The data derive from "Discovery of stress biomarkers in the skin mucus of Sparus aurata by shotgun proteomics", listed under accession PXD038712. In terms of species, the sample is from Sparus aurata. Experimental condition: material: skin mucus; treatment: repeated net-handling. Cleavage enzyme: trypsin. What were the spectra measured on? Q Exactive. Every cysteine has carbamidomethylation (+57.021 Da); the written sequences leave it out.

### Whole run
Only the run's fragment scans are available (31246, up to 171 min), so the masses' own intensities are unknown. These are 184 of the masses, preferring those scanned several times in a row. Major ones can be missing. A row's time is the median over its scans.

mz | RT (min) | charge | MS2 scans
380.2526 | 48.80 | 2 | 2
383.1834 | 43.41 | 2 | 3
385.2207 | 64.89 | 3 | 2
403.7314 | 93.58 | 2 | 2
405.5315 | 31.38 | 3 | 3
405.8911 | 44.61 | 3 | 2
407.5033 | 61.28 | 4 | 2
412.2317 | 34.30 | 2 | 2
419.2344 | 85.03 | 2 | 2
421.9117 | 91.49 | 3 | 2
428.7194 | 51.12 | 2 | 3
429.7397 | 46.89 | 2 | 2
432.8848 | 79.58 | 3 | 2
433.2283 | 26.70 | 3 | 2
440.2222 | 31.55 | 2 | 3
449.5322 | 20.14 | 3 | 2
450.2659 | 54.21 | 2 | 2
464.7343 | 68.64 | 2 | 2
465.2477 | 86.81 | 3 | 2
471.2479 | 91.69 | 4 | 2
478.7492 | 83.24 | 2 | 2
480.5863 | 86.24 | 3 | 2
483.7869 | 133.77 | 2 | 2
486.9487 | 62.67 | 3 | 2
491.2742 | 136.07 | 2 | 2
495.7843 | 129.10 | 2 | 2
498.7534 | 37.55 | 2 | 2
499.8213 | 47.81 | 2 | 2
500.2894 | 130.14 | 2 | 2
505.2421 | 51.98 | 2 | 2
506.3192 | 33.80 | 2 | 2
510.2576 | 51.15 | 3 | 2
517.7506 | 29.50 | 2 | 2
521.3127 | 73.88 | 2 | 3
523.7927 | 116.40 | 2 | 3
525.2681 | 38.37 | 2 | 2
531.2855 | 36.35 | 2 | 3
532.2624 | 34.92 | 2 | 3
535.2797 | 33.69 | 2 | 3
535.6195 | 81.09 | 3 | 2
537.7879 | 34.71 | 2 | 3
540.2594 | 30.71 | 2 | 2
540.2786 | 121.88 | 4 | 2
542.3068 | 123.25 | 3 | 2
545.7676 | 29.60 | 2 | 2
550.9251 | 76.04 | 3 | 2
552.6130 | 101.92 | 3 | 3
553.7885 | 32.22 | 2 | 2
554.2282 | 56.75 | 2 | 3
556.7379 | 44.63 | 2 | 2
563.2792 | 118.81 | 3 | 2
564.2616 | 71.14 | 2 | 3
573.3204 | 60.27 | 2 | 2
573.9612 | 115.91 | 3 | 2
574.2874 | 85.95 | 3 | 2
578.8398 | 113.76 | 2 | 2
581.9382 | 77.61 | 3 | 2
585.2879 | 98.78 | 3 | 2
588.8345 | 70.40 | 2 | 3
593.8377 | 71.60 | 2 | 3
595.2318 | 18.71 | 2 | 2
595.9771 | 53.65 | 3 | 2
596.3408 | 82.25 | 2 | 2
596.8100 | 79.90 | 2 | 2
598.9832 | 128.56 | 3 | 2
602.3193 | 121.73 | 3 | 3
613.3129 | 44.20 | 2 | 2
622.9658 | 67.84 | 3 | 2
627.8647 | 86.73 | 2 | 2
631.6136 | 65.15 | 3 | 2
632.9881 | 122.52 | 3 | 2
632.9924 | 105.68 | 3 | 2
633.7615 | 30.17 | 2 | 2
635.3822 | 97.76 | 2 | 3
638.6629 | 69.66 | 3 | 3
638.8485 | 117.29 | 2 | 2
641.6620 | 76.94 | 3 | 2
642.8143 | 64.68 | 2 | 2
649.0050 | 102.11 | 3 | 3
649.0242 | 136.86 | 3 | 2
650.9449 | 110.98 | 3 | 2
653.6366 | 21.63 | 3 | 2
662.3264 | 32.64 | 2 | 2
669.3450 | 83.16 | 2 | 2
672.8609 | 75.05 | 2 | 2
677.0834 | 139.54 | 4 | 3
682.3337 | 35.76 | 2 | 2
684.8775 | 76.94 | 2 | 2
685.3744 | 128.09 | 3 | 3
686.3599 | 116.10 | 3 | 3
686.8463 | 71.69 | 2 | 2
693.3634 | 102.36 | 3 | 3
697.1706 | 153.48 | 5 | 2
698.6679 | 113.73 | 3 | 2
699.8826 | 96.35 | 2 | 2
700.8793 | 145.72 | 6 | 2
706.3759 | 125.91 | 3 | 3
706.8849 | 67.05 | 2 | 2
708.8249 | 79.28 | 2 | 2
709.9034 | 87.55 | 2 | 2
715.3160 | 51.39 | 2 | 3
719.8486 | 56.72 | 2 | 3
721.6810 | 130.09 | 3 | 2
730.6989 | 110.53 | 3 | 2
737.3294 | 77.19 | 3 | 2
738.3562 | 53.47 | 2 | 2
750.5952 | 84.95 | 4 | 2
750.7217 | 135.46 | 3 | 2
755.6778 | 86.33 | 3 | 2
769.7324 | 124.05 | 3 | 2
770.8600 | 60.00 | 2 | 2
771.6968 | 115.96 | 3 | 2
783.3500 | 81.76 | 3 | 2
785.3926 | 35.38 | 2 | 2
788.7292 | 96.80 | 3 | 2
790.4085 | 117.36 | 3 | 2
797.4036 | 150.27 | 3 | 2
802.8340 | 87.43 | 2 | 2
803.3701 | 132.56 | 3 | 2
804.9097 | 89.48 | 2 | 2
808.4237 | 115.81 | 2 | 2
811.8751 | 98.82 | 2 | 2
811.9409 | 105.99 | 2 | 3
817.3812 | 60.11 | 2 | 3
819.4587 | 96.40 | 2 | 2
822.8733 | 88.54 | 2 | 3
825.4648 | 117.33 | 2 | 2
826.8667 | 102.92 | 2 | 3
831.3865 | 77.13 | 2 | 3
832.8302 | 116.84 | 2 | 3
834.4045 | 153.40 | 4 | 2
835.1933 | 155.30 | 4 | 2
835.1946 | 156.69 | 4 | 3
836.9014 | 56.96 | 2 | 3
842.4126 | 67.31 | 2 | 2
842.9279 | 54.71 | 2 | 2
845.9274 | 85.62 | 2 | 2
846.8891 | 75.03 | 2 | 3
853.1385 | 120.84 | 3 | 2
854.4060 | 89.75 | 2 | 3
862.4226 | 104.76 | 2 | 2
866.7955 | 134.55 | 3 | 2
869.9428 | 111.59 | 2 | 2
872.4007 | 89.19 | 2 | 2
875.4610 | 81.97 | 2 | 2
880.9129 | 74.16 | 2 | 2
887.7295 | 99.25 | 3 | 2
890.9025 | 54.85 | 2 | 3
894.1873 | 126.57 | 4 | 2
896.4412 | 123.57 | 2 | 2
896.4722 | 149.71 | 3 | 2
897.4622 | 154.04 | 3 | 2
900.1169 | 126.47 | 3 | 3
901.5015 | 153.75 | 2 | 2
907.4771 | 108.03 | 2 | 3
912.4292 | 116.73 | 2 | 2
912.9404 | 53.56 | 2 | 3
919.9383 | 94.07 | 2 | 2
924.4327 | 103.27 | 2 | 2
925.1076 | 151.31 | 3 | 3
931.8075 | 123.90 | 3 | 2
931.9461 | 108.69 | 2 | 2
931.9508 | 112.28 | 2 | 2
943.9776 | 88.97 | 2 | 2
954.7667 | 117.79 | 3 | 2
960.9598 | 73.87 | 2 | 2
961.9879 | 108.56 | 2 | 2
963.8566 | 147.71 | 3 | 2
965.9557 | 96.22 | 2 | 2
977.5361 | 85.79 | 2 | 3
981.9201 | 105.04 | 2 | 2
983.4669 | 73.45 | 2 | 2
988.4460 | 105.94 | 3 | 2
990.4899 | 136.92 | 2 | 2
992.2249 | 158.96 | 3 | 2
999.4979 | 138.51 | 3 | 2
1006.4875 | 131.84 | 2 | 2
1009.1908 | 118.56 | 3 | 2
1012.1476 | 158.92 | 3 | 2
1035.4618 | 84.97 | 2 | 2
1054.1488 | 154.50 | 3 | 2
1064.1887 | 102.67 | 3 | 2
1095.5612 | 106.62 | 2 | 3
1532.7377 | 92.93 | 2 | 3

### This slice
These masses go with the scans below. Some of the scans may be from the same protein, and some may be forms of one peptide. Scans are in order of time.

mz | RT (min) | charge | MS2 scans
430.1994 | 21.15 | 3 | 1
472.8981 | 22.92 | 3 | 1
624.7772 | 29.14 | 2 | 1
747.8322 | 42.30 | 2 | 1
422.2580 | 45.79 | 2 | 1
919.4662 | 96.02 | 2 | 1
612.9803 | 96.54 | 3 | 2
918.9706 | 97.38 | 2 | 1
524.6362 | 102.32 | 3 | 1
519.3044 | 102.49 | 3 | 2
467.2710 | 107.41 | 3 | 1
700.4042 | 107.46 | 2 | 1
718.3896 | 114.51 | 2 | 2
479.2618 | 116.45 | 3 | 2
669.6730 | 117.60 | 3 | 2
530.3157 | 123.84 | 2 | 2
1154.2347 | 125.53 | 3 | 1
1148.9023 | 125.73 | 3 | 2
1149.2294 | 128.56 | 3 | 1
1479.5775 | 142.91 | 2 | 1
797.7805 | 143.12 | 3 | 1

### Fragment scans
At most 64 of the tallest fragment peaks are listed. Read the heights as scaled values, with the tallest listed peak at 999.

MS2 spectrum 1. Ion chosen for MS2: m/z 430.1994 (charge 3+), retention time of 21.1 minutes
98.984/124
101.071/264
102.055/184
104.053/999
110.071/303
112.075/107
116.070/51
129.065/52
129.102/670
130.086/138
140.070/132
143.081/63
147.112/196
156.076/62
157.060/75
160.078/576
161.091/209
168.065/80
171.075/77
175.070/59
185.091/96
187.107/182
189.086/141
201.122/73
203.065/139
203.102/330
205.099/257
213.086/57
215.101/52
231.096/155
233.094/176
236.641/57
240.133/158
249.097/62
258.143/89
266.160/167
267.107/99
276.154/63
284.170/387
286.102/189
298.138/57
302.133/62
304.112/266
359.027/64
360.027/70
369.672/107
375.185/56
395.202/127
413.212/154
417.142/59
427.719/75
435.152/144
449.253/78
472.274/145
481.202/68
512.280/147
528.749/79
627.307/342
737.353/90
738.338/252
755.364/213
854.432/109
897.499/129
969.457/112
Identified fragments:
147.112,y1 +K
284.170,y2 +H
413.212,y3 +E
512.280,y4 +V
627.307,y5 +D
755.364,y6 +Q
854.432,y7 +V
427.719,y7²⁺
969.457,y8 +D
528.749,y9²⁺ +S
233.094,b2 +MT
435.152,b4 +SD
129.102,y1-H2O
130.086,y1-NH3
266.160,y2-H2O
395.202,y3-H2O
737.353,y6-H2O
738.338,y6-NH3
369.672,y6-NH3²⁺
417.142,b4-H2O
205.099,a2
161.091,int. TS-CO
171.075,int. TS-H2O
175.070,int. SD-CO
187.107,int. DV-CO
189.086,int. TS
203.065,int. SD
215.101,int. DV
249.097,int. EH-H2O
267.107,int. EH
286.102,int. TSD-H2O
302.133,int. SDV
304.112,int. TSD
481.202,int. DVEH
101.071,imm Q
102.055,imm E
104.053,imm M
110.071,imm H
ID: MTSDVQDVEHK (confident)
From: Calpain-1 catalytic subunit-like (LOC115565931, A0A671WT99)

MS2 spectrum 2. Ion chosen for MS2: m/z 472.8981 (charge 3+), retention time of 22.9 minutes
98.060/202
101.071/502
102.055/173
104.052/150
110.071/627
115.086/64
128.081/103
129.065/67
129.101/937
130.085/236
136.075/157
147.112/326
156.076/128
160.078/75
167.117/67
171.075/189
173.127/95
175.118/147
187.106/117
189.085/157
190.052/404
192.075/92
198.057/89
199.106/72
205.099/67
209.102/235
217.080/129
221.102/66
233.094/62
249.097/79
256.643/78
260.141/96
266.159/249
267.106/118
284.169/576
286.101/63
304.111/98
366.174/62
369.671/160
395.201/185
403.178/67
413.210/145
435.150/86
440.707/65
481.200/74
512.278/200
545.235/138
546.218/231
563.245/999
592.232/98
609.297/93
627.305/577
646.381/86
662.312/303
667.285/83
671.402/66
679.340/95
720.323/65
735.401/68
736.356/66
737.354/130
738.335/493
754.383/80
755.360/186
Relative to scan 1, the neutral mass is about 128.10 Da heavier. Shared peaks include that scan's y1, y2, y3, y4, y5 and y6. Shifted by that mass: that scan's b4 to 563.245 (b5 here).
Identified fragments:
147.112,y1 +K
284.169,y2 +H
413.210,y3 +E
512.278,y4 +V
256.643,y4²⁺
627.305,y5 +D
755.360,y6 +Q
260.141,b2 +KM
563.245,b5 +TSD
662.312,b6 +V
129.101,y1-H2O
130.085,y1-NH3
266.159,y2-H2O
395.201,y3-H2O
609.297,y5-H2O
737.354,y6-H2O
738.335,y6-NH3
369.671,y6-NH3²⁺
545.235,b5-H2O
546.218,b5-NH3
171.075,int. TS-H2O
189.085,int. TS
205.099,int. MT-CO
233.094,int. MT
249.097,int. EH-H2O
267.106,int. EH
286.101,int. TSD-H2O
304.111,int. TSD
366.174,int. VEH
403.178,int. TSDV
435.150,int. MTSD
481.200,int. DVEH
101.071,imm Q
102.055,imm E
104.052,imm M
110.071,imm H
ID: KMTSDVQDVEHK (confident)
From: Calpain-1 catalytic subunit-like (LOC115565931, A0A671WT99)

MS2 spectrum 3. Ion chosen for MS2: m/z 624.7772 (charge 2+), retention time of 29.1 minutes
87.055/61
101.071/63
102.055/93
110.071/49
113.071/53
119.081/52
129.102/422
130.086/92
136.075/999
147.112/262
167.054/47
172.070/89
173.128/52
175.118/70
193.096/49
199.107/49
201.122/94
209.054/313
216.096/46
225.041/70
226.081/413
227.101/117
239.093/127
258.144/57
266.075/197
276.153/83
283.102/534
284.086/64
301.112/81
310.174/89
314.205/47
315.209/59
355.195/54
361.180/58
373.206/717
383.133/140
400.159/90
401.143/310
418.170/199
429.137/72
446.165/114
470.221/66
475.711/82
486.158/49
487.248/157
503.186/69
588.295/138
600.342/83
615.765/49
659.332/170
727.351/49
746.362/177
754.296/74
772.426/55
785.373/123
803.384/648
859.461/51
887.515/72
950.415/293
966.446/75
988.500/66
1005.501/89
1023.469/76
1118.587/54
Identified fragments:
147.112,y1 +K
276.153,y2 +E
373.206,y3 +P
487.248,y4 +N
588.295,y5 +T
659.332,y6 +A
746.362,y7 +S
803.384,y8 +G
966.446,y9 +Y
1023.469,y10 +G
226.081,b2 +(pyro)-QN
283.102,b3 +G
446.165,b4 +Y
503.186,b5 +G
129.102,y1-H2O
130.086,y1-NH3
258.144,y2-H2O
355.195,y3-H2O
470.221,y4-NH3
785.373,y8-H2O
209.054,b2-NH3
266.075,b3-NH3
429.137,b4-NH3
486.158,b5-NH3
418.170,a4
615.765,prec-H2O²⁺
199.107,int. PE-CO
216.096,int. TN
227.101,int. PE
87.055,imm N
101.071,imm Q
102.055,imm E
136.075,imm Y
ID: (pyro)-QNGYGSATNPEK (confident)
From: Calpain-1 catalytic subunit-like (LOC115565931, A0A671WT99)
Likely co-fragmented peptide: NGEPVDYDGER, charge 2, m/z 625.77; its peaks: b2 172.070, y1 175.118, b3 301.112, y3 361.180, y6 754.296, y8 950.415

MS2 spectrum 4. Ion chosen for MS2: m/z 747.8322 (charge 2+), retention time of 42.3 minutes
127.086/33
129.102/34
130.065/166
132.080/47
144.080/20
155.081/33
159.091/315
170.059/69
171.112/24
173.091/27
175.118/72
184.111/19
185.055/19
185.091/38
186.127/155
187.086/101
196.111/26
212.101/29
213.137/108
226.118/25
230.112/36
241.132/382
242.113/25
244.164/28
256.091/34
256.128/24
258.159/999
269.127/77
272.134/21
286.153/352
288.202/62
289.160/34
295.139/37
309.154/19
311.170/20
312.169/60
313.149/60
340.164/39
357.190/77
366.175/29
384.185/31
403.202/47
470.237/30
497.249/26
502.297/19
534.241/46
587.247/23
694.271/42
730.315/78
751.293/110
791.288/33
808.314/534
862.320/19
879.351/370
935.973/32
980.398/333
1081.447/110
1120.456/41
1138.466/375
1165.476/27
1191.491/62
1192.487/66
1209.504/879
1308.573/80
Identified fragments:
175.118,y1 +R
289.160,y2 +N
403.202,y3 +N
534.241,y4 +M
694.271,y5 +C
751.293,y6 +G
808.314,y7 +G
879.351,y8 +A
980.398,y9 +T
1081.447,y10 +T
1138.466,y11 +G
1209.504,y12 +A
1308.573,y13 +V
286.153,b2 +WV
357.190,b3 +A
272.134,y2-NH3
791.288,y7-NH3
862.320,y8-NH3
1120.456,y11-H2O
1191.491,y12-H2O
1192.487,y12-NH3
497.249,b5-H2O
258.159,a2
155.081,int. TA-H2O
171.112,int. VA
173.091,int. TA
212.101,int. AGT-H2O
230.112,int. AGT
159.091,imm W
ID: WVAGTTAGGCMNNR (confident)
From: Calpain-1 catalytic subunit-like (LOC115565931, A0A671WT99)

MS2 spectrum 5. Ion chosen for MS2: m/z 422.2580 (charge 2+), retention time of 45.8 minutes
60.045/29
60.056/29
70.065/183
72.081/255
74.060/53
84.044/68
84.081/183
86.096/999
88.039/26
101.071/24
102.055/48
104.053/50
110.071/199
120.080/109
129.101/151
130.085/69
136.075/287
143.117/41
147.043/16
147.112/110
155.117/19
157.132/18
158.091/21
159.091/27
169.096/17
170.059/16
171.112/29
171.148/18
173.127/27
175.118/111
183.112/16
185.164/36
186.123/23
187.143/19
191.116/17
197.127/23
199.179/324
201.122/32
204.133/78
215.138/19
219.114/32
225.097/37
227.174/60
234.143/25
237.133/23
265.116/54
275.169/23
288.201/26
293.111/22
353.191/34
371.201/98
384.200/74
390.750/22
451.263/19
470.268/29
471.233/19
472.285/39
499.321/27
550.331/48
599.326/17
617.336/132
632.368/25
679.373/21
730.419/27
Identified fragments:
147.112,y1 +K
234.143,y2 +S
371.201,y3 +H
470.268,y4 +V
617.336,y5 +F
730.419,y6 +I
227.174,b2 +LI
129.101,y1-H2O
130.085,y1-NH3
353.191,y3-H2O
599.326,y5-H2O
199.179,a2
225.097,int. HS
237.133,int. VH
384.200,int. FVH
471.233,int. FVHS
60.045,imm S
72.081,imm V
84.081,imm K-NH3
86.096,imm L/I
110.071,imm H
120.080,imm F
ID: LIFVHSK (confident)
From: Calpain-1 catalytic subunit-like (LOC115565931, A0A671WT99)

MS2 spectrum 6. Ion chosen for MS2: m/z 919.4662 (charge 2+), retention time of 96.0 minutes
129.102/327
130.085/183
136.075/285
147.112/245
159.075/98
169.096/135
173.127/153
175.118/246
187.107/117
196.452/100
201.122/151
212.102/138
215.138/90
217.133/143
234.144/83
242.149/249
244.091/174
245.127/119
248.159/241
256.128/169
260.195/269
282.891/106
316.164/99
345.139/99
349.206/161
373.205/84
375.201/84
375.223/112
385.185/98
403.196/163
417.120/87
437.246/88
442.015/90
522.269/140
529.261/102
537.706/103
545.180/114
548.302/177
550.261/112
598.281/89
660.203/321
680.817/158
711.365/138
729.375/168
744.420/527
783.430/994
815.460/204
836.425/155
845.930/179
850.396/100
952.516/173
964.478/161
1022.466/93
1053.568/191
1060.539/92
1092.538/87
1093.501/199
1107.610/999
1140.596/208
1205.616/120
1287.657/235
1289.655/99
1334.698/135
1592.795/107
Identified fragments:
147.112,y1 +K
248.159,y2 +T
349.206,y3 +T
548.302,y5 +AQ
744.420,y7 +PV
815.460,y8 +A
952.516,y9 +H
1053.568,y10 +T
1140.596,y11 +S
1287.657,y12 +F
1592.795,y15 +ASF
245.127,b2 +FP
316.164,b3 +A
403.196,b4 +S
550.261,b5 +F
1022.466,b9
1093.501,b10 +A
129.102,y1-H2O
130.085,y1-NH3
836.425,y16-H2O²⁺
385.185,b4-H2O
217.133,a2
375.201,a4
522.269,a5
256.128,int. PAS
ID: FPASFFSTHAPVAQTTK with an M+1 precursor (confident)
From: Calpain-1 catalytic subunit-like (LOC115565931, A0A671WT99)

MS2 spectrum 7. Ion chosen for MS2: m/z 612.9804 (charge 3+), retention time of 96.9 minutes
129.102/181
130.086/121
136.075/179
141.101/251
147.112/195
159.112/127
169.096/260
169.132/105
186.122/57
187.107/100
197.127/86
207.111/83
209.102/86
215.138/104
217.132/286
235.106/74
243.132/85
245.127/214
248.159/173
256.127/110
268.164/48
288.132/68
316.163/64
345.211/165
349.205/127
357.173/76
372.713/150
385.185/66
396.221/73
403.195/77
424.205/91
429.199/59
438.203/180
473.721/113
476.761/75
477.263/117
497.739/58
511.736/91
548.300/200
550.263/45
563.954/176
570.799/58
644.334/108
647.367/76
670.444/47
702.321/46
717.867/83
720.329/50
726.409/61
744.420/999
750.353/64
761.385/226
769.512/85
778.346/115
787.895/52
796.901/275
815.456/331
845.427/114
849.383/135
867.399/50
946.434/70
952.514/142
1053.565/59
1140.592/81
Identified fragments:
147.112,y1 +K
248.159,y2 +T
349.205,y3 +T
477.263,y4 +Q
548.300,y5 +A
647.367,y6 +V
744.420,y7 +P
372.713,y7²⁺
815.456,y8 +A
952.514,y9 +H
476.761,y9²⁺
1053.565,y10 +T
1140.592,y11 +S
570.799,y11²⁺
644.334,y12²⁺ +F
717.867,y13²⁺ +F
761.385,y14²⁺ +S
796.901,y15²⁺ +A
845.427,y16²⁺ +P
563.954,y16³⁺
245.127,b2 +FP
316.163,b3 +A
403.195,b4 +S
550.263,b5 +F
511.736,b9²⁺
129.102,y1-H2O
130.086,y1-NH3
726.409,y7-H2O
787.895,y15-H2O²⁺
385.185,b4-H2O
867.399,b8-H2O
217.132,a2
141.101,int. PA-CO
169.096,int. PA
169.132,int. PV-CO
197.127,int. PV
207.111,int. SF-CO
209.102,int. HA
235.106,int. SF
256.127,int. PAS
268.164,int. APV
396.221,int. PVAQ
ID: FPASFFSTHAPVAQTTK (confident)
From: Calpain-1 catalytic subunit-like (LOC115565931, A0A671WT99)

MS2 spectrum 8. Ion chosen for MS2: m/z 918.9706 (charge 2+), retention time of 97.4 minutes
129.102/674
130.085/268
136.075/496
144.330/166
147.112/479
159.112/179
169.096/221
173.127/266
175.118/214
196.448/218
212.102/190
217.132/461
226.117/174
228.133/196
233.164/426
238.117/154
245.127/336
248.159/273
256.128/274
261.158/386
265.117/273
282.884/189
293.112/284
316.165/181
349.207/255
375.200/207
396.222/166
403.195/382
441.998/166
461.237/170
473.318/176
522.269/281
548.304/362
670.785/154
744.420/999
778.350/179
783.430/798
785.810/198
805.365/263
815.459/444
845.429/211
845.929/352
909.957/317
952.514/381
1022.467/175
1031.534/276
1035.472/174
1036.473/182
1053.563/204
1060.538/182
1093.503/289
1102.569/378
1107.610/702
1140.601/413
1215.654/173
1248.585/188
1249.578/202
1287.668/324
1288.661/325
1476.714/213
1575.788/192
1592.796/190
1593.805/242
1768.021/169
The same neutral mass as scan 7, in a different charge state and at about the same time. The peaks in common include scan 7's y3, y5, y7, y8, y9, y10, y11 and y16²⁺.
Identified fragments:
147.112,y1 +K
248.159,y2 +T
349.207,y3 +T
548.304,y5 +AQ
744.420,y7 +PV
815.459,y8 +A
952.514,y9 +H
1053.563,y10 +T
1140.601,y11 +S
1287.668,y12 +F
1592.796,y15 +ASF
845.429,y16²⁺ +P
245.127,b2 +FP
316.165,b3 +A
403.195,b4 +S
1022.467,b9
1093.503,b10 +A
129.102,y1-H2O
130.085,y1-NH3
1575.788,y15-NH3
217.132,a2
375.200,a4
909.957,prec-H2O²⁺
169.096,int. PA
238.117,int. PAS-H2O
256.128,int. PAS
396.222,int. PVAQ
845.929,y16²⁺+i
1288.661,y12+i
1593.805,y15+i
ID: FPASFFSTHAPVAQTTK (confident)
From: Calpain-1 catalytic subunit-like (LOC115565931, A0A671WT99)

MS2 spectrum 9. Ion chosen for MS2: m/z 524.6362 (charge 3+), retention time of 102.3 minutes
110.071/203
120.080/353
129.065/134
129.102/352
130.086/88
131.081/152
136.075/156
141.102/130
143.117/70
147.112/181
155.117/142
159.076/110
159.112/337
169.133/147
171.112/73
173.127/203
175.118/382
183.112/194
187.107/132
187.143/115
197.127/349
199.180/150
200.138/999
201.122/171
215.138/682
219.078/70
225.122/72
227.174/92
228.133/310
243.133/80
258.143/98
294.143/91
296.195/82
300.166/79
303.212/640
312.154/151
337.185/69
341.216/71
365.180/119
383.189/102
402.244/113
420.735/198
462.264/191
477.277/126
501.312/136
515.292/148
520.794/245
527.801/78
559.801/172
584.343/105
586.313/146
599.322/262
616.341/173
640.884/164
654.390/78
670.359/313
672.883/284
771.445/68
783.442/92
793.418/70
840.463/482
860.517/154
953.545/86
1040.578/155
Identified fragments:
175.118,y1 +R
303.212,y2 +K
515.292,y4 +PD
771.445,y6 +QK
559.801,y9²⁺ +SLM(ox)
616.341,y10²⁺ +L
672.883,y11²⁺ +L
228.133,b2 +NI
341.216,b3 +L
527.801,y9-CH4SO²⁺
584.343,y10-CH4SO²⁺
640.884,y11-CH4SO²⁺
783.442,b7-H2O
1040.578,b9-NH3
520.794,b9-NH3²⁺
200.138,a2
ID: NILLSLM(ox)QKPDKR (confident)
From: Calpain-1 catalytic subunit-like (LOC115565931, A0A671WT99)

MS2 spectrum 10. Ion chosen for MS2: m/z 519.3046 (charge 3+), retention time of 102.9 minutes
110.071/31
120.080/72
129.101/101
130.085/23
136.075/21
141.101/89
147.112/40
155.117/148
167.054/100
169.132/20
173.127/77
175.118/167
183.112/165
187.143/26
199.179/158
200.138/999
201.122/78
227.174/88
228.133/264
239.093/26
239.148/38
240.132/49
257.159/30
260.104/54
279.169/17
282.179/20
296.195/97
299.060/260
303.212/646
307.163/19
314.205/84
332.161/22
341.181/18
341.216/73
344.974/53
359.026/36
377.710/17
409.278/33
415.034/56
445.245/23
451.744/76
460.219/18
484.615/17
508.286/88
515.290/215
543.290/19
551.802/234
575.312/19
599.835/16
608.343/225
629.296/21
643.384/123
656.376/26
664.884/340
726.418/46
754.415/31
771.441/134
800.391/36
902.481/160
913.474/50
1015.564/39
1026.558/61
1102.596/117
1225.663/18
Relative to scan 9, this peptide measures about 15.99 Da lighter. The peaks in common include scan 9's b2, b3, y1, y2, y4 and y6. Moved by the same mass, divided by the ion's charge: that scan's y9²⁺ to 551.802, y10²⁺ to 608.343, y11²⁺ to 664.884.
Identified fragments:
175.118,y1 +R
303.212,y2 +K
515.290,y4 +PD
643.384,y5 +K
771.441,y6 +Q
902.481,y7 +M
451.744,y7²⁺
1015.564,y8 +L
508.286,y8²⁺
1102.596,y9 +S
551.802,y9²⁺
608.343,y10²⁺ +L
664.884,y11²⁺ +L
228.133,b2 +NI
341.216,b3 +L
754.415,y6-NH3
377.710,y6-NH3²⁺
543.290,y9-NH3²⁺
599.835,y10-NH3²⁺
656.376,y11-NH3²⁺
200.138,a2
173.127,int. LS-CO
183.112,int. LS-H2O
199.179,int. IL-CO
201.122,int. LS
227.174,int. IL
257.159,int. QK
260.104,int. MQ
296.195,int. LLS-H2O
314.205,int. LLS
332.161,int. SLM
341.181,int. KPD
445.245,int. LSLM
460.219,int. SLMQ
ID: NILLSLMQKPDKR (confident)
From: Calpain-1 catalytic subunit-like (LOC115565931, A0A671WT99)

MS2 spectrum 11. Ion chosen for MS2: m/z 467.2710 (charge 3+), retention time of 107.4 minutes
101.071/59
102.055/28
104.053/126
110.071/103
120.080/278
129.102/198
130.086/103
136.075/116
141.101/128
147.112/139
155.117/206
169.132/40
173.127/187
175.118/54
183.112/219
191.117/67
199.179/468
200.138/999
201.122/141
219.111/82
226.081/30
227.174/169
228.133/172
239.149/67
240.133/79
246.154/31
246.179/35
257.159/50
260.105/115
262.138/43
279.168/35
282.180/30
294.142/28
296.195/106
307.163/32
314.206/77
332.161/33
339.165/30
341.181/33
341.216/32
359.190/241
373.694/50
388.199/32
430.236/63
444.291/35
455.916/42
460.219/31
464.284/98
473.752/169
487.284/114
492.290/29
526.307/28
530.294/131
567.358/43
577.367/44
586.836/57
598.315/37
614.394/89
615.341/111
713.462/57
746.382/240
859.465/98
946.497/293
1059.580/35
Compared with scan 10, the neutral mass is about 156.10 Da lighter. Shared peaks include that scan's b2 and b3. Moved by the same mass: that scan's y2 to 147.112 (y1 here), y4 to 359.190 (y3 here), y5 to 487.284 (y4 here), y6 to 615.341 (y5 here), y7 to 746.382 (y6 here).
Identified fragments:
147.112,y1 +K
262.138,y2 +D
359.190,y3 +P
487.284,y4 +K
615.341,y5 +Q
746.382,y6 +M
373.694,y6²⁺
859.465,y7 +L
430.236,y7²⁺
946.497,y8 +S
473.752,y8²⁺
1059.580,y9 +L
530.294,y9²⁺
586.836,y10²⁺ +L
228.133,b2 +NI
341.216,b3 +L
129.102,y1-H2O
130.086,y1-NH3
341.181,y3-H2O
598.315,y5-NH3
200.138,a2
173.127,int. LS-CO
183.112,int. LS-H2O
199.179,int. IL-CO
201.122,int. LS
227.174,int. IL
257.159,int. QK
260.105,int. MQ
296.195,int. LLS-H2O
314.206,int. LLS
332.161,int. SLM
388.199,int. MQK
460.219,int. SLMQ
101.071,imm Q
104.053,imm M
ID: NILLSLMQKPDK (confident)
From: Calpain-1 catalytic subunit-like (LOC115565931, A0A671WT99)

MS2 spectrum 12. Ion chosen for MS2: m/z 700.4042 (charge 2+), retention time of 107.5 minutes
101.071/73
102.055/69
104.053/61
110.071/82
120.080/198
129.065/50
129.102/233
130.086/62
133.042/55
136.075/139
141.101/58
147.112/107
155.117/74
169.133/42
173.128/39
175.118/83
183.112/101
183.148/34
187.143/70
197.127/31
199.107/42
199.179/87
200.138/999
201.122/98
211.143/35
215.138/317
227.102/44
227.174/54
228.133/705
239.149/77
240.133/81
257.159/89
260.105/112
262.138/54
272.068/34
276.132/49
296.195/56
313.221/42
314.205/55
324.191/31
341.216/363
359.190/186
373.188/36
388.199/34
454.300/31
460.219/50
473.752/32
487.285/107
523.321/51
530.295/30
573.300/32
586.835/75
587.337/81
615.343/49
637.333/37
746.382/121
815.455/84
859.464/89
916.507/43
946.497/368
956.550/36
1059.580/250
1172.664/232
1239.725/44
The same neutral mass as scan 11, in a different charge state and at about the same time. Recurring here: that scan's y5, y6, y7, y8, y8²⁺, y9, y9²⁺ and y10²⁺.
Identified fragments:
147.112,y1 +K
262.138,y2 +D
359.190,y3 +P
487.285,y4 +K
615.343,y5 +Q
746.382,y6 +M
859.464,y7 +L
946.497,y8 +S
473.752,y8²⁺
1059.580,y9 +L
530.295,y9²⁺
1172.664,y10 +L
586.835,y10²⁺
228.133,b2 +NI
341.216,b3 +L
454.300,b4 +L
129.102,y1-H2O
130.086,y1-NH3
324.191,b3-NH3
523.321,b5-H2O
200.138,a2
313.221,a3
173.128,int. LS-CO
183.112,int. LS-H2O
199.179,int. IL-CO
201.122,int. LS
227.174,int. IL
257.159,int. QK
260.105,int. MQ
296.195,int. LLS-H2O
314.205,int. LLS
373.188,int. LMQ
388.199,int. MQK
460.219,int. SLMQ
101.071,imm Q
104.053,imm M
587.337,y10²⁺+i
ID: NILLSLMQKPDK (confident)
From: Calpain-1 catalytic subunit-like (LOC115565931, A0A671WT99)

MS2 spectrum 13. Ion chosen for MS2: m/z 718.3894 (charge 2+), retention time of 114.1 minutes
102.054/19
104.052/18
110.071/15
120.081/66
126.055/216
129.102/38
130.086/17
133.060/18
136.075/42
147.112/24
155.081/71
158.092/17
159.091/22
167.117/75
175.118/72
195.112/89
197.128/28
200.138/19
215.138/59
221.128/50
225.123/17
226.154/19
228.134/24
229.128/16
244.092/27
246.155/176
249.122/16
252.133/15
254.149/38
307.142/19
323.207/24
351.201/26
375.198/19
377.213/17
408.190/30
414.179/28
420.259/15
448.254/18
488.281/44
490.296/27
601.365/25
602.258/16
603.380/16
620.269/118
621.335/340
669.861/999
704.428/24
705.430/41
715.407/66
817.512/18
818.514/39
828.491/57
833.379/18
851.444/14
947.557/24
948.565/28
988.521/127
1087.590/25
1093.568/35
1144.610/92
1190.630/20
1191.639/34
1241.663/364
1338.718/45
Identified fragments:
175.118,y1 +R
246.155,y2 +A
375.198,y3 +E
488.281,y4 +L
601.365,y5 +I
715.407,y6 +N
828.491,y7 +L
988.521,y8 +C
1087.590,y9 +V
1144.610,y10 +G
1241.663,y11 +P
621.335,y11²⁺
1338.718,y12 +P
669.861,y12²⁺
195.112,b2 +PP
448.254,b5 +PGV
1190.630,b11
158.092,y1-NH3
229.128,y2-NH3
167.117,a2
420.259,a5
155.081,int. PG
200.138,int. LN-CO
228.134,int. LN
252.133,int. PPG
254.149,int. PGV
351.201,int. PPGV
414.179,int. PGVC
102.054,imm E
ID: PPPGVCLNILEAR (confident)
From: Calpain-1 catalytic subunit-like (LOC115565931, A0A671WT99)

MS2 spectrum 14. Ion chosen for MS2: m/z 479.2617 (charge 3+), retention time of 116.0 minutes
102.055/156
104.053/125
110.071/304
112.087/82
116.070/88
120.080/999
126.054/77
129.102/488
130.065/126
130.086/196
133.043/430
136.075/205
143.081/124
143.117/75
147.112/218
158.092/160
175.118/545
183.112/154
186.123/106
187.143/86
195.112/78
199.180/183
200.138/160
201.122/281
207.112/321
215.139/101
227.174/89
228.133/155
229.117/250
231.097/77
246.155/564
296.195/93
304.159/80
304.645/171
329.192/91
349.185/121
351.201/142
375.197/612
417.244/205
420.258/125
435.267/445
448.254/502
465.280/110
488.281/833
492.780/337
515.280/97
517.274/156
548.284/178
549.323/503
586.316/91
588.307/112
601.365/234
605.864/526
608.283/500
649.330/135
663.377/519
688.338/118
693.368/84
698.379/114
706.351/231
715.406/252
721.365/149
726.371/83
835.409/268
Same neutral mass as scan 13, at another charge, but 2 min later. Recurring here: that scan's b2, b5, y1, y2, y3, y4, y5 and y6.
Identified fragments:
175.118,y1 +R
246.155,y2 +A
375.197,y3 +E
488.281,y4 +L
601.365,y5 +I
715.406,y6 +N
195.112,b2 +PP
349.185,b4 +PG
448.254,b5 +V
608.283,b6 +C
721.365,b7 +L
835.409,b8 +N
158.092,y1-NH3
698.379,y6-NH3
420.258,a5
693.368,a7
351.201,int. PPGV
102.055,imm E
112.087,imm R-NH3
133.043,imm C(cam)
ID: PPPGVCLNILEAR (confident)
From: Calpain-1 catalytic subunit-like (LOC115565931, A0A671WT99)

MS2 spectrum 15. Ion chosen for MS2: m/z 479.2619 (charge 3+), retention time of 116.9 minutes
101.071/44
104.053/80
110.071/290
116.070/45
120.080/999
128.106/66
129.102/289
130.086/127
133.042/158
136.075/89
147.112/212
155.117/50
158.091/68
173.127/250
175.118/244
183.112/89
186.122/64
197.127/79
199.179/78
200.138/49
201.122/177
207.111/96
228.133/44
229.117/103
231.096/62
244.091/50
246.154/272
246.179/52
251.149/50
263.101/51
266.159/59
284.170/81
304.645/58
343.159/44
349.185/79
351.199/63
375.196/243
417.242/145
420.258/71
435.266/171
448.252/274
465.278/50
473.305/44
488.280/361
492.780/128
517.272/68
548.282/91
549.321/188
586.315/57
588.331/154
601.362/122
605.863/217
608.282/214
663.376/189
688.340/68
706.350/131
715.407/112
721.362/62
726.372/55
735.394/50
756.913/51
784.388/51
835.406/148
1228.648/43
The same neutral mass as scan 13, in a different charge state, but 3 min later. The peaks in common include scan 13's b5, y1, y2, y3, y4, y5 and y6.
Identified fragments:
175.118,y1 +R
246.154,y2 +A
375.196,y3 +E
488.280,y4 +L
601.362,y5 +I
715.407,y6 +N
349.185,b4
448.252,b5 +V
608.282,b6 +C
721.362,b7 +L
835.406,b8 +N
158.091,y1-NH3
420.258,a5
351.199,int. PPGV
133.042,imm C(cam)
ID: PPPGVCLNILEAR (confident)
From: Calpain-1 catalytic subunit-like (LOC115565931, A0A671WT99)

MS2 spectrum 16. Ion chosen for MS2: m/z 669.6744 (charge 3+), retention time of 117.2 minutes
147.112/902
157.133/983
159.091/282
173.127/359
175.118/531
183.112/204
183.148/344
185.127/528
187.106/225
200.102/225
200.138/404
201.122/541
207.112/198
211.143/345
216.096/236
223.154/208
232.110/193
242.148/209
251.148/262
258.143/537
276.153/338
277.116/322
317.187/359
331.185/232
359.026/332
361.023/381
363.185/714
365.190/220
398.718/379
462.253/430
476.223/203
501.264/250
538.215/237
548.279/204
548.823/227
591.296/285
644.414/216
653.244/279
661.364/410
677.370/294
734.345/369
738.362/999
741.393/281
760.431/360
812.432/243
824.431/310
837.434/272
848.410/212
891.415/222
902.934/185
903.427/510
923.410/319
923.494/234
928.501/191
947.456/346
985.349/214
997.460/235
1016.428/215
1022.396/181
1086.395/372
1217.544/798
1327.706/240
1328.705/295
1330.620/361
Identified fragments:
147.112,y1 +K
276.153,y2 +E
363.185,y3 +S
462.253,y4 +V
591.296,y5 +E
738.362,y6 +F
837.434,y7 +V
997.460,y8 +C
1217.544,y10 +GY
1330.620,y11 +I
734.345,y12²⁺ +H
947.456,y16²⁺
185.127,b2 +LA
677.370,b6
258.143,y2-H2O
902.934,y15-H2O²⁺
903.427,y15-NH3²⁺
157.133,a2
187.106,int. VS
200.102,int. AQ
223.154,int. LH-CO
251.148,int. LH
277.116,int. FE
365.190,int. NLH
ID: LAQNLHIGYCVFEVSEK (confident)
From: Calpain-1 catalytic subunit-like (LOC115565931, A0A671WT99)

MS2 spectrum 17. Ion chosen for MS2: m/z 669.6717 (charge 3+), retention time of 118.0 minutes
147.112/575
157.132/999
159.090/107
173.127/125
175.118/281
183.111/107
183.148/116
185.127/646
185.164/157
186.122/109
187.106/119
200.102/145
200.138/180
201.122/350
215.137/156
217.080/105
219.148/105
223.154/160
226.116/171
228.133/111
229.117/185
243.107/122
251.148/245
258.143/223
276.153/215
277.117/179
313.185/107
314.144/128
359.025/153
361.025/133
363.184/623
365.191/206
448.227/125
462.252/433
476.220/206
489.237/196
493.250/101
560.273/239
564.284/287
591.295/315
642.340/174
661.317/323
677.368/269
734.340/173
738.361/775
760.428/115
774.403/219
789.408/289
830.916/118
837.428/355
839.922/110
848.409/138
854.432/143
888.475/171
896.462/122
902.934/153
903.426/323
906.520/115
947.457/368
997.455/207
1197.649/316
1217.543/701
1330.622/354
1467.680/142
Same precursor as scan 16. The peaks in common include that scan's y5, y6, y7, y8, y10, y11, y12²⁺ and y16²⁺.
Identified fragments:
147.112,y1 +K
276.153,y2 +E
363.184,y3 +S
462.252,y4 +V
591.295,y5 +E
738.361,y6 +F
837.428,y7 +V
997.455,y8 +C
1217.543,y10 +GY
1330.622,y11 +I
1467.680,y12 +H
734.340,y12²⁺
947.457,y16²⁺
185.127,b2 +LA
313.185,b3 +Q
677.368,b6 +NLH
258.143,y2-H2O
902.934,y15-H2O²⁺
903.426,y15-NH3²⁺
157.132,a2
187.106,int. VS
200.102,int. AQ
200.138,int. NL-CO
201.122,int. EV-CO
217.080,int. SE
223.154,int. LH-CO
228.133,int. NL
229.117,int. EV
243.107,int. QN
251.148,int. LH
277.117,int. FE
314.144,int. AQN
365.191,int. NLH
493.250,int. QNLH
ID: LAQNLHIGYCVFEVSEK (confident)
From: Calpain-1 catalytic subunit-like (LOC115565931, A0A671WT99)
Likely co-fragmented peptide: VGKDELFVLEQSHPQVVLTAANER, charge 4, m/z 670.61; its peaks: y1 175.118, y4 489.237, y5 560.273, b6 642.340, y6 661.317, y7 774.403, b7 789.408, b8 888.475, y11 1197.649

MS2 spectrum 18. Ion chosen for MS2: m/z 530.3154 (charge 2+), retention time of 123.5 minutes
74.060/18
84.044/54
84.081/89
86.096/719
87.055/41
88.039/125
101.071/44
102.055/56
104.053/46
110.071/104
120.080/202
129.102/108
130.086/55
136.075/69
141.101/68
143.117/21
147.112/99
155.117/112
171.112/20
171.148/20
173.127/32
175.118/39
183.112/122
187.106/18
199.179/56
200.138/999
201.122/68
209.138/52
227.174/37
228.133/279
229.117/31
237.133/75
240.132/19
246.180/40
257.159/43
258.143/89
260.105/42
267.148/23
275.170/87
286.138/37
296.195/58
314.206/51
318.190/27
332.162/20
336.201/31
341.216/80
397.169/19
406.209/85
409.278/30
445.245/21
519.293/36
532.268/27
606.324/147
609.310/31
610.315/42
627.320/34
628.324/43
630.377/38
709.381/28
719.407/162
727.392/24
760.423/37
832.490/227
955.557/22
Against scan 11, this peptide measures about 340.17 Da lighter. The peaks in common include scan 11's b2, b3 and y1. Moved by the same mass: that scan's y5 to 275.170 (y2 here), y6 to 406.209 (y3 here), y7 to 519.293 (y4 here), y8 to 606.324 (y5 here), y9 to 719.407 (y6 here).
Identified fragments:
147.112,y1 +K
275.170,y2 +Q
406.209,y3 +M
519.293,y4 +L
606.324,y5 +S
719.407,y6 +L
832.490,y7 +L
228.133,b2 +NI
341.216,b3 +L
129.102,y1-H2O
130.086,y1-NH3
257.159,y2-H2O
258.143,y2-NH3
87.055,a1
200.138,a2
173.127,int. LS-CO
183.112,int. LS-H2O
199.179,int. IL-CO
201.122,int. LS
227.174,int. IL
260.105,int. MQ
296.195,int. LLS-H2O
314.206,int. LLS
332.162,int. SLM
445.245,int. LSLM
84.044,imm Q-NH3
84.081,imm K-NH3
86.096,imm L/I
101.071,imm Q
104.053,imm M
ID: NILLSLMQK (confident)
From: Calpain-1 catalytic subunit-like (LOC115565931, A0A671WT99)

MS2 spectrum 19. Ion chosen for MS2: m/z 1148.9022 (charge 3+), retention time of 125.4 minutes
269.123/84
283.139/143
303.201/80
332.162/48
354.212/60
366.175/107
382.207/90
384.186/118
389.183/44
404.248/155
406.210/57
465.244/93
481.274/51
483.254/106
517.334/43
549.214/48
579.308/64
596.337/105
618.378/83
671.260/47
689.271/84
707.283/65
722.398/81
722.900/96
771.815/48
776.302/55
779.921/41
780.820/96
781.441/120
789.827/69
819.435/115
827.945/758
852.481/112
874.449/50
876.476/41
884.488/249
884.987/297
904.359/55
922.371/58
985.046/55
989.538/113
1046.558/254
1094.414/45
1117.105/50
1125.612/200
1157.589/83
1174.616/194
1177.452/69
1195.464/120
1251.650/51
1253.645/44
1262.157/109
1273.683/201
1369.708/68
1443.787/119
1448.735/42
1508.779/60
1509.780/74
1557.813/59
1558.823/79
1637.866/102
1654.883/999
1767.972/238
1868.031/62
Identified fragments:
303.201,y3 +GVK
404.248,y4 +T
517.334,y5 +I
618.378,y6 +T
781.441,y7 +Y
852.481,y8 +A
989.538,y9 +H
1046.558,y10 +G
1174.616,y11 +Q
1273.683,y12 +V
1443.787,y14 +GL
722.398,y14²⁺
1654.883,y16 +PN
827.945,y16²⁺
1767.972,y17 +L
884.488,y17²⁺
1125.612,y22²⁺
1262.157,y25²⁺ +GDT
1369.708,y27²⁺ +SQ
1448.735,y29²⁺ +GT
332.162,b3 +SLM
389.183,b4 +G
549.214,b5 +C
707.283,b7 +GT
922.371,b9 +SQ
1094.414,b11 +GD
1195.464,b12 +T
1157.589,y11-NH3
1637.866,y16-NH3
819.435,y16-NH3²⁺
1117.105,y22-NH3²⁺
1253.645,y25-NH3²⁺
689.271,b7-H2O
776.302,b8-H2O
904.359,b9-H2O
1177.452,b12-H2O
269.123,int. PNG
283.139,int. PAN
382.207,int. LPNG
384.186,int. TPAN
481.274,int. PNGLV
483.254,int. PANTV
596.337,int. PANTVL
722.900,y14²⁺+i
884.987,y17²⁺+i
ID: SLMGCGTSQGDTPANTVLPNGLVQGHAYTITGVK (confident)
From: Calpain-1 catalytic subunit-like (LOC115565931, A0A671WT99)

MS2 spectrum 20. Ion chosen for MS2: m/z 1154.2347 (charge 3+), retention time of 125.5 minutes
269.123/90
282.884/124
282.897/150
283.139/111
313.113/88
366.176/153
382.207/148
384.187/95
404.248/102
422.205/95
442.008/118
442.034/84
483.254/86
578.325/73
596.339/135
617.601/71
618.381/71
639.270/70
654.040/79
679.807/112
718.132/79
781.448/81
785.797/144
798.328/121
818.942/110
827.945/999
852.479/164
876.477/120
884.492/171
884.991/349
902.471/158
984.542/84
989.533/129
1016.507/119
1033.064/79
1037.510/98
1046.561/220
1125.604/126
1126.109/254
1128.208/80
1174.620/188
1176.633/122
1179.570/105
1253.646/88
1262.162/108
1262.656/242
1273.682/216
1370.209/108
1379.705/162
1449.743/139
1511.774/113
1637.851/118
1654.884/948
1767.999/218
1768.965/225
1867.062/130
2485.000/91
Compared with scan 19, this peptide measures about 16.00 Da heavier. The peaks in common include scan 19's y11, y12, y16, y16²⁺, y17, y17²⁺, y22²⁺ and y25²⁺.
Identified fragments:
404.248,y4
618.381,y6 +TI
781.448,y7 +Y
852.479,y8 +A
989.533,y9 +H
1046.561,y10 +G
1174.620,y11 +Q
1273.682,y12 +V
1654.884,y16
827.945,y16²⁺
1767.999,y17 +L
884.492,y17²⁺
1867.062,y18 +V
984.542,y19²⁺ +T
1125.604,y22²⁺ +PAN
1262.162,y25²⁺ +GDT
1637.851,y16-NH3
818.942,y16-H2O²⁺
1033.064,y20-NH3²⁺
1253.646,y25-NH3²⁺
269.123,int. PNG
283.139,int. PAN
382.207,int. LPNG
384.187,int. TPAN
483.254,int. PANTV
596.339,int. PANTVL
884.991,y17²⁺+i
1126.109,y22²⁺+i
1262.656,y25²⁺+i
ID: SLM(ox)GCGTSQGDTPANTVLPNGLVQGHAYTITGVK (probable)
From: Calpain-1 catalytic subunit-like (LOC115565931, A0A671WT99)

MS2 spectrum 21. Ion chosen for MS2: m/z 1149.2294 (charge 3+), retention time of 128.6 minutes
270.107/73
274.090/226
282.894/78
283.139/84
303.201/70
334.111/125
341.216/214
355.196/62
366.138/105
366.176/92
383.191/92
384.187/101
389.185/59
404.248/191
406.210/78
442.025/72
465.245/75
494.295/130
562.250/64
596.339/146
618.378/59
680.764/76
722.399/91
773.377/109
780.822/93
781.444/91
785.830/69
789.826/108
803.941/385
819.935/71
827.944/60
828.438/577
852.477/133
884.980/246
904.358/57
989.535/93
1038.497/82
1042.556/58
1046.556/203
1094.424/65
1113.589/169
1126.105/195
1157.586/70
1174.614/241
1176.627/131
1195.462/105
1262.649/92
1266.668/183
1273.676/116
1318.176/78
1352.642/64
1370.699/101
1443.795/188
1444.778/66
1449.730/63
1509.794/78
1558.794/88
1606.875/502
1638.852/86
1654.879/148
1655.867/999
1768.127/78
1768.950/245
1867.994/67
Compared with scan 19, the neutral mass is about 0.98 Da heavier. Shared peaks include scan 19's y7, y8, y9, y10, y11, y12, y14 and y14²⁺. Shifted by that mass, divided by the ion's charge: scan 19's y16 to 1655.867, y16²⁺ to 828.438, y17 to 1768.950, y17²⁺ to 884.980, y22²⁺ to 1126.105.
Identified fragments:
303.201,y3 +GVK
404.248,y4 +T
618.378,y6 +TI
781.444,y7 +Y
852.477,y8 +A
989.535,y9 +H
1046.556,y10 +G
1174.614,y11 +Q
1273.676,y12 +V
1443.795,y14 +GL
722.399,y14²⁺
1655.867,y16 +PN(deam)
828.438,y16²⁺
1768.950,y17 +L
884.980,y17²⁺
1126.105,y22²⁺
1176.627,y23²⁺ +T
1262.649,y25²⁺ +GD
389.185,b4
1094.424,b11
1195.462,b12 +T
1157.586,y11-NH3
1638.852,y16-NH3
1318.176,y26-NH3²⁺
904.358,b9-H2O
270.107,int. PN(deam)G
283.139,int. PAN
341.216,int. LVQ
383.191,int. LPN(deam)G
384.187,int. TPAN
596.339,int. PANTVL
ID: SLMGCGTSQGDTPANTVLPN(deam)GLVQGHAYTITGVK (probable)
From: Calpain-1 catalytic subunit-like (LOC115565931, A0A671WT99)

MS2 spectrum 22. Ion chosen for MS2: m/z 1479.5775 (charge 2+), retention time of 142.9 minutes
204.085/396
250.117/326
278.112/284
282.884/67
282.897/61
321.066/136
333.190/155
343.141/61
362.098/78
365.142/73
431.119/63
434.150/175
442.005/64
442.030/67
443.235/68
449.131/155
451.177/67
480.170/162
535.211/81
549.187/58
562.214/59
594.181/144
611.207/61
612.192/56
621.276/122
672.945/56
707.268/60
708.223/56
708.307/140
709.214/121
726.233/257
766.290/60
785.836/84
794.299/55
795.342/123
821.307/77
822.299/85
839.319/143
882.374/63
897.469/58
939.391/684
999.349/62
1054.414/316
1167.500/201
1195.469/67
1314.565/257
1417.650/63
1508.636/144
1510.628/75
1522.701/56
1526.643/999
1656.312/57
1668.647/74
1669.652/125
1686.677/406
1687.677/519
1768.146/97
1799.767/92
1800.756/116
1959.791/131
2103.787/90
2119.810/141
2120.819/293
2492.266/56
Identified fragments:
333.190,y2 +WK
621.276,y4 +CQ
708.307,y5 +S
795.342,y6 +S
882.374,y7 +S
939.391,y8 +G
1054.414,y9 +D
1167.500,y10 +L
1314.565,y11 +F
1526.643,y13 +PD
1686.677,y14 +C
1799.767,y15 +L
1959.791,y16 +C
2119.810,y17 +C
278.112,b2 +NY
365.142,b3 +S
480.170,b4 +D
611.207,b5 +M
726.233,b6 +D
839.319,b7 +I
999.349,b8 +C
443.235,y3-H2O
1508.636,y13-H2O
1668.647,y14-H2O
1669.652,y14-NH3
594.181,b5-NH3
708.223,b6-H2O
709.214,b6-NH3
821.307,b7-H2O
822.299,b7-NH3
250.117,a2
321.066,int. CC
362.098,int. DMD
434.150,int. ICC
449.131,int. SDMD
1687.677,y14+i
1800.756,y15+i
2120.819,y17+i
ID: NYSDMDICCLCPDFLDGSSSCQWK (confident)
From: Calpain-1 catalytic subunit-like (LOC115565931, A0A671WT99)

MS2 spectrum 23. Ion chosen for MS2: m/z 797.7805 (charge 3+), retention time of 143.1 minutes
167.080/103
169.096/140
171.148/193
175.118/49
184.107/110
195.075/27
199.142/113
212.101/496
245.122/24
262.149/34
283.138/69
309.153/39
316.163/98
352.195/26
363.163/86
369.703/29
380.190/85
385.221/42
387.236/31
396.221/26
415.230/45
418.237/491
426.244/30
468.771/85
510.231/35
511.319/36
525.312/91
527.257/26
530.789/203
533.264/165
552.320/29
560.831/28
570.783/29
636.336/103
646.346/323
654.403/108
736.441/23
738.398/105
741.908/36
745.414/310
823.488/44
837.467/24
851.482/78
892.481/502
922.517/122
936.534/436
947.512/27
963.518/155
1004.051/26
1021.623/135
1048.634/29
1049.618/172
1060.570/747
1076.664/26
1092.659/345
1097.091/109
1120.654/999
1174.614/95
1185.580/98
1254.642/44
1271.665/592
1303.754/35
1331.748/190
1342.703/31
Identified fragments:
175.118,y1 +R
262.149,y2 +S
418.237,y4 +GV
533.264,y5 +D
646.346,y6 +L
745.414,y7 +V
892.481,y8 +F
963.518,y9 +A
1060.570,y10 +P
530.789,y10²⁺
1174.614,y11 +N
1271.665,y12 +P
636.336,y12²⁺
1342.703,y13 +A
947.512,y18²⁺
1004.051,y19²⁺ +L
1097.091,y20²⁺ +W
199.142,b2 +VV
385.221,b3 +W
654.403,b5 +LR
936.534,b8 +PAN
468.771,b8²⁺
1049.618,b9 +I
525.312,b9²⁺
1120.654,b10 +A
560.831,b10²⁺
1331.748,b12 +PN
245.122,y2-NH3
1254.642,y12-NH3
552.320,b10-NH3²⁺
741.908,b14-NH3²⁺
171.148,a2
1021.623,a9
1092.659,a10
1303.754,a12
169.096,int. PA
184.107,int. PN-CO
212.101,int. PN
283.138,int. PAN
309.153,int. PNP
316.163,int. PAF
380.190,int. APNP
396.221,int. PANI
415.230,int. PAFV
527.257,int. PNPAF
ID: VVWLRPANIAPNPAFVLDGVSR (confident)
From: Calpain-1 catalytic subunit-like (LOC115565931, A0A671WT99)

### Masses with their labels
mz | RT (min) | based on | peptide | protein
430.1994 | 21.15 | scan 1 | MTSDVQDVEHK | Calpain-1 catalytic subunit-like (A0A671WT99)
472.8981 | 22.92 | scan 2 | KMTSDVQDVEHK | Calpain-1 catalytic subunit-like (A0A671WT99)
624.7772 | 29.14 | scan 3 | (pyro)-QNGYGSATNPEK | Calpain-1 catalytic subunit-like (A0A671WT99)
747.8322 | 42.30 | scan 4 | WVAGTTAGGCMNNR | Calpain-1 catalytic subunit-like (A0A671WT99)
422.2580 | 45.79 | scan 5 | LIFVHSK | Calpain-1 catalytic subunit-like (A0A671WT99)
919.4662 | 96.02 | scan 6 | FPASFFSTHAPVAQTTK with an M+1 precursor | Calpain-1 catalytic subunit-like (A0A671WT99)
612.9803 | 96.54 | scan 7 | FPASFFSTHAPVAQTTK | Calpain-1 catalytic subunit-like (A0A671WT99)
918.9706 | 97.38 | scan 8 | FPASFFSTHAPVAQTTK | Calpain-1 catalytic subunit-like (A0A671WT99)
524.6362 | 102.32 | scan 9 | NILLSLM(ox)QKPDKR | Calpain-1 catalytic subunit-like (A0A671WT99)
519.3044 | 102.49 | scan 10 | NILLSLMQKPDKR | Calpain-1 catalytic subunit-like (A0A671WT99)
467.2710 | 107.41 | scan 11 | NILLSLMQKPDK | Calpain-1 catalytic subunit-like (A0A671WT99)
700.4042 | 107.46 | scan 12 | NILLSLMQKPDK | Calpain-1 catalytic subunit-like (A0A671WT99)
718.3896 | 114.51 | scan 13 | PPPGVCLNILEAR | Calpain-1 catalytic subunit-like (A0A671WT99)
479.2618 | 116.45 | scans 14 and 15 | PPPGVCLNILEAR | Calpain-1 catalytic subunit-like (A0A671WT99)
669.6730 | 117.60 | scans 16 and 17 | LAQNLHIGYCVFEVSEK | Calpain-1 catalytic subunit-like (A0A671WT99)
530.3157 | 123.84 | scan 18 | NILLSLMQK | Calpain-1 catalytic subunit-like (A0A671WT99)
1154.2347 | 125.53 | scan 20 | SLM(ox)GCGTSQGDTPANTVLPNGLVQGHAYTITGVK | Calpain-1 catalytic subunit-like (A0A671WT99)
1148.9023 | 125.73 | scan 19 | SLMGCGTSQGDTPANTVLPNGLVQGHAYTITGVK | Calpain-1 catalytic subunit-like (A0A671WT99)
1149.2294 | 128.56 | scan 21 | SLMGCGTSQGDTPANTVLPN(deam)GLVQGHAYTITGVK | Calpain-1 catalytic subunit-like (A0A671WT99)
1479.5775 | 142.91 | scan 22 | NYSDMDICCLCPDFLDGSSSCQWK | Calpain-1 catalytic subunit-like (A0A671WT99)
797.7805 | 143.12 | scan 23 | VVWLRPANIAPNPAFVLDGVSR | Calpain-1 catalytic subunit-like (A0A671WT99)

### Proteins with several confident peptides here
- Scans 1, 2, 3, 4, 5, 6, 7, 8, 9, 10, 11, 12, 13, 14, 15, 16, 17, 18, 19, 20, 21, 22 and 23: 14 peptides of Calpain-1 catalytic subunit-like (LOC115565931, A0A671WT99). These scans cover residues 2-14, 17-28, 73-94, 165-171, 236-269, 333-356, 364-377, 402-414, 418-434, 442-458 and 519-530 of its 694 residues.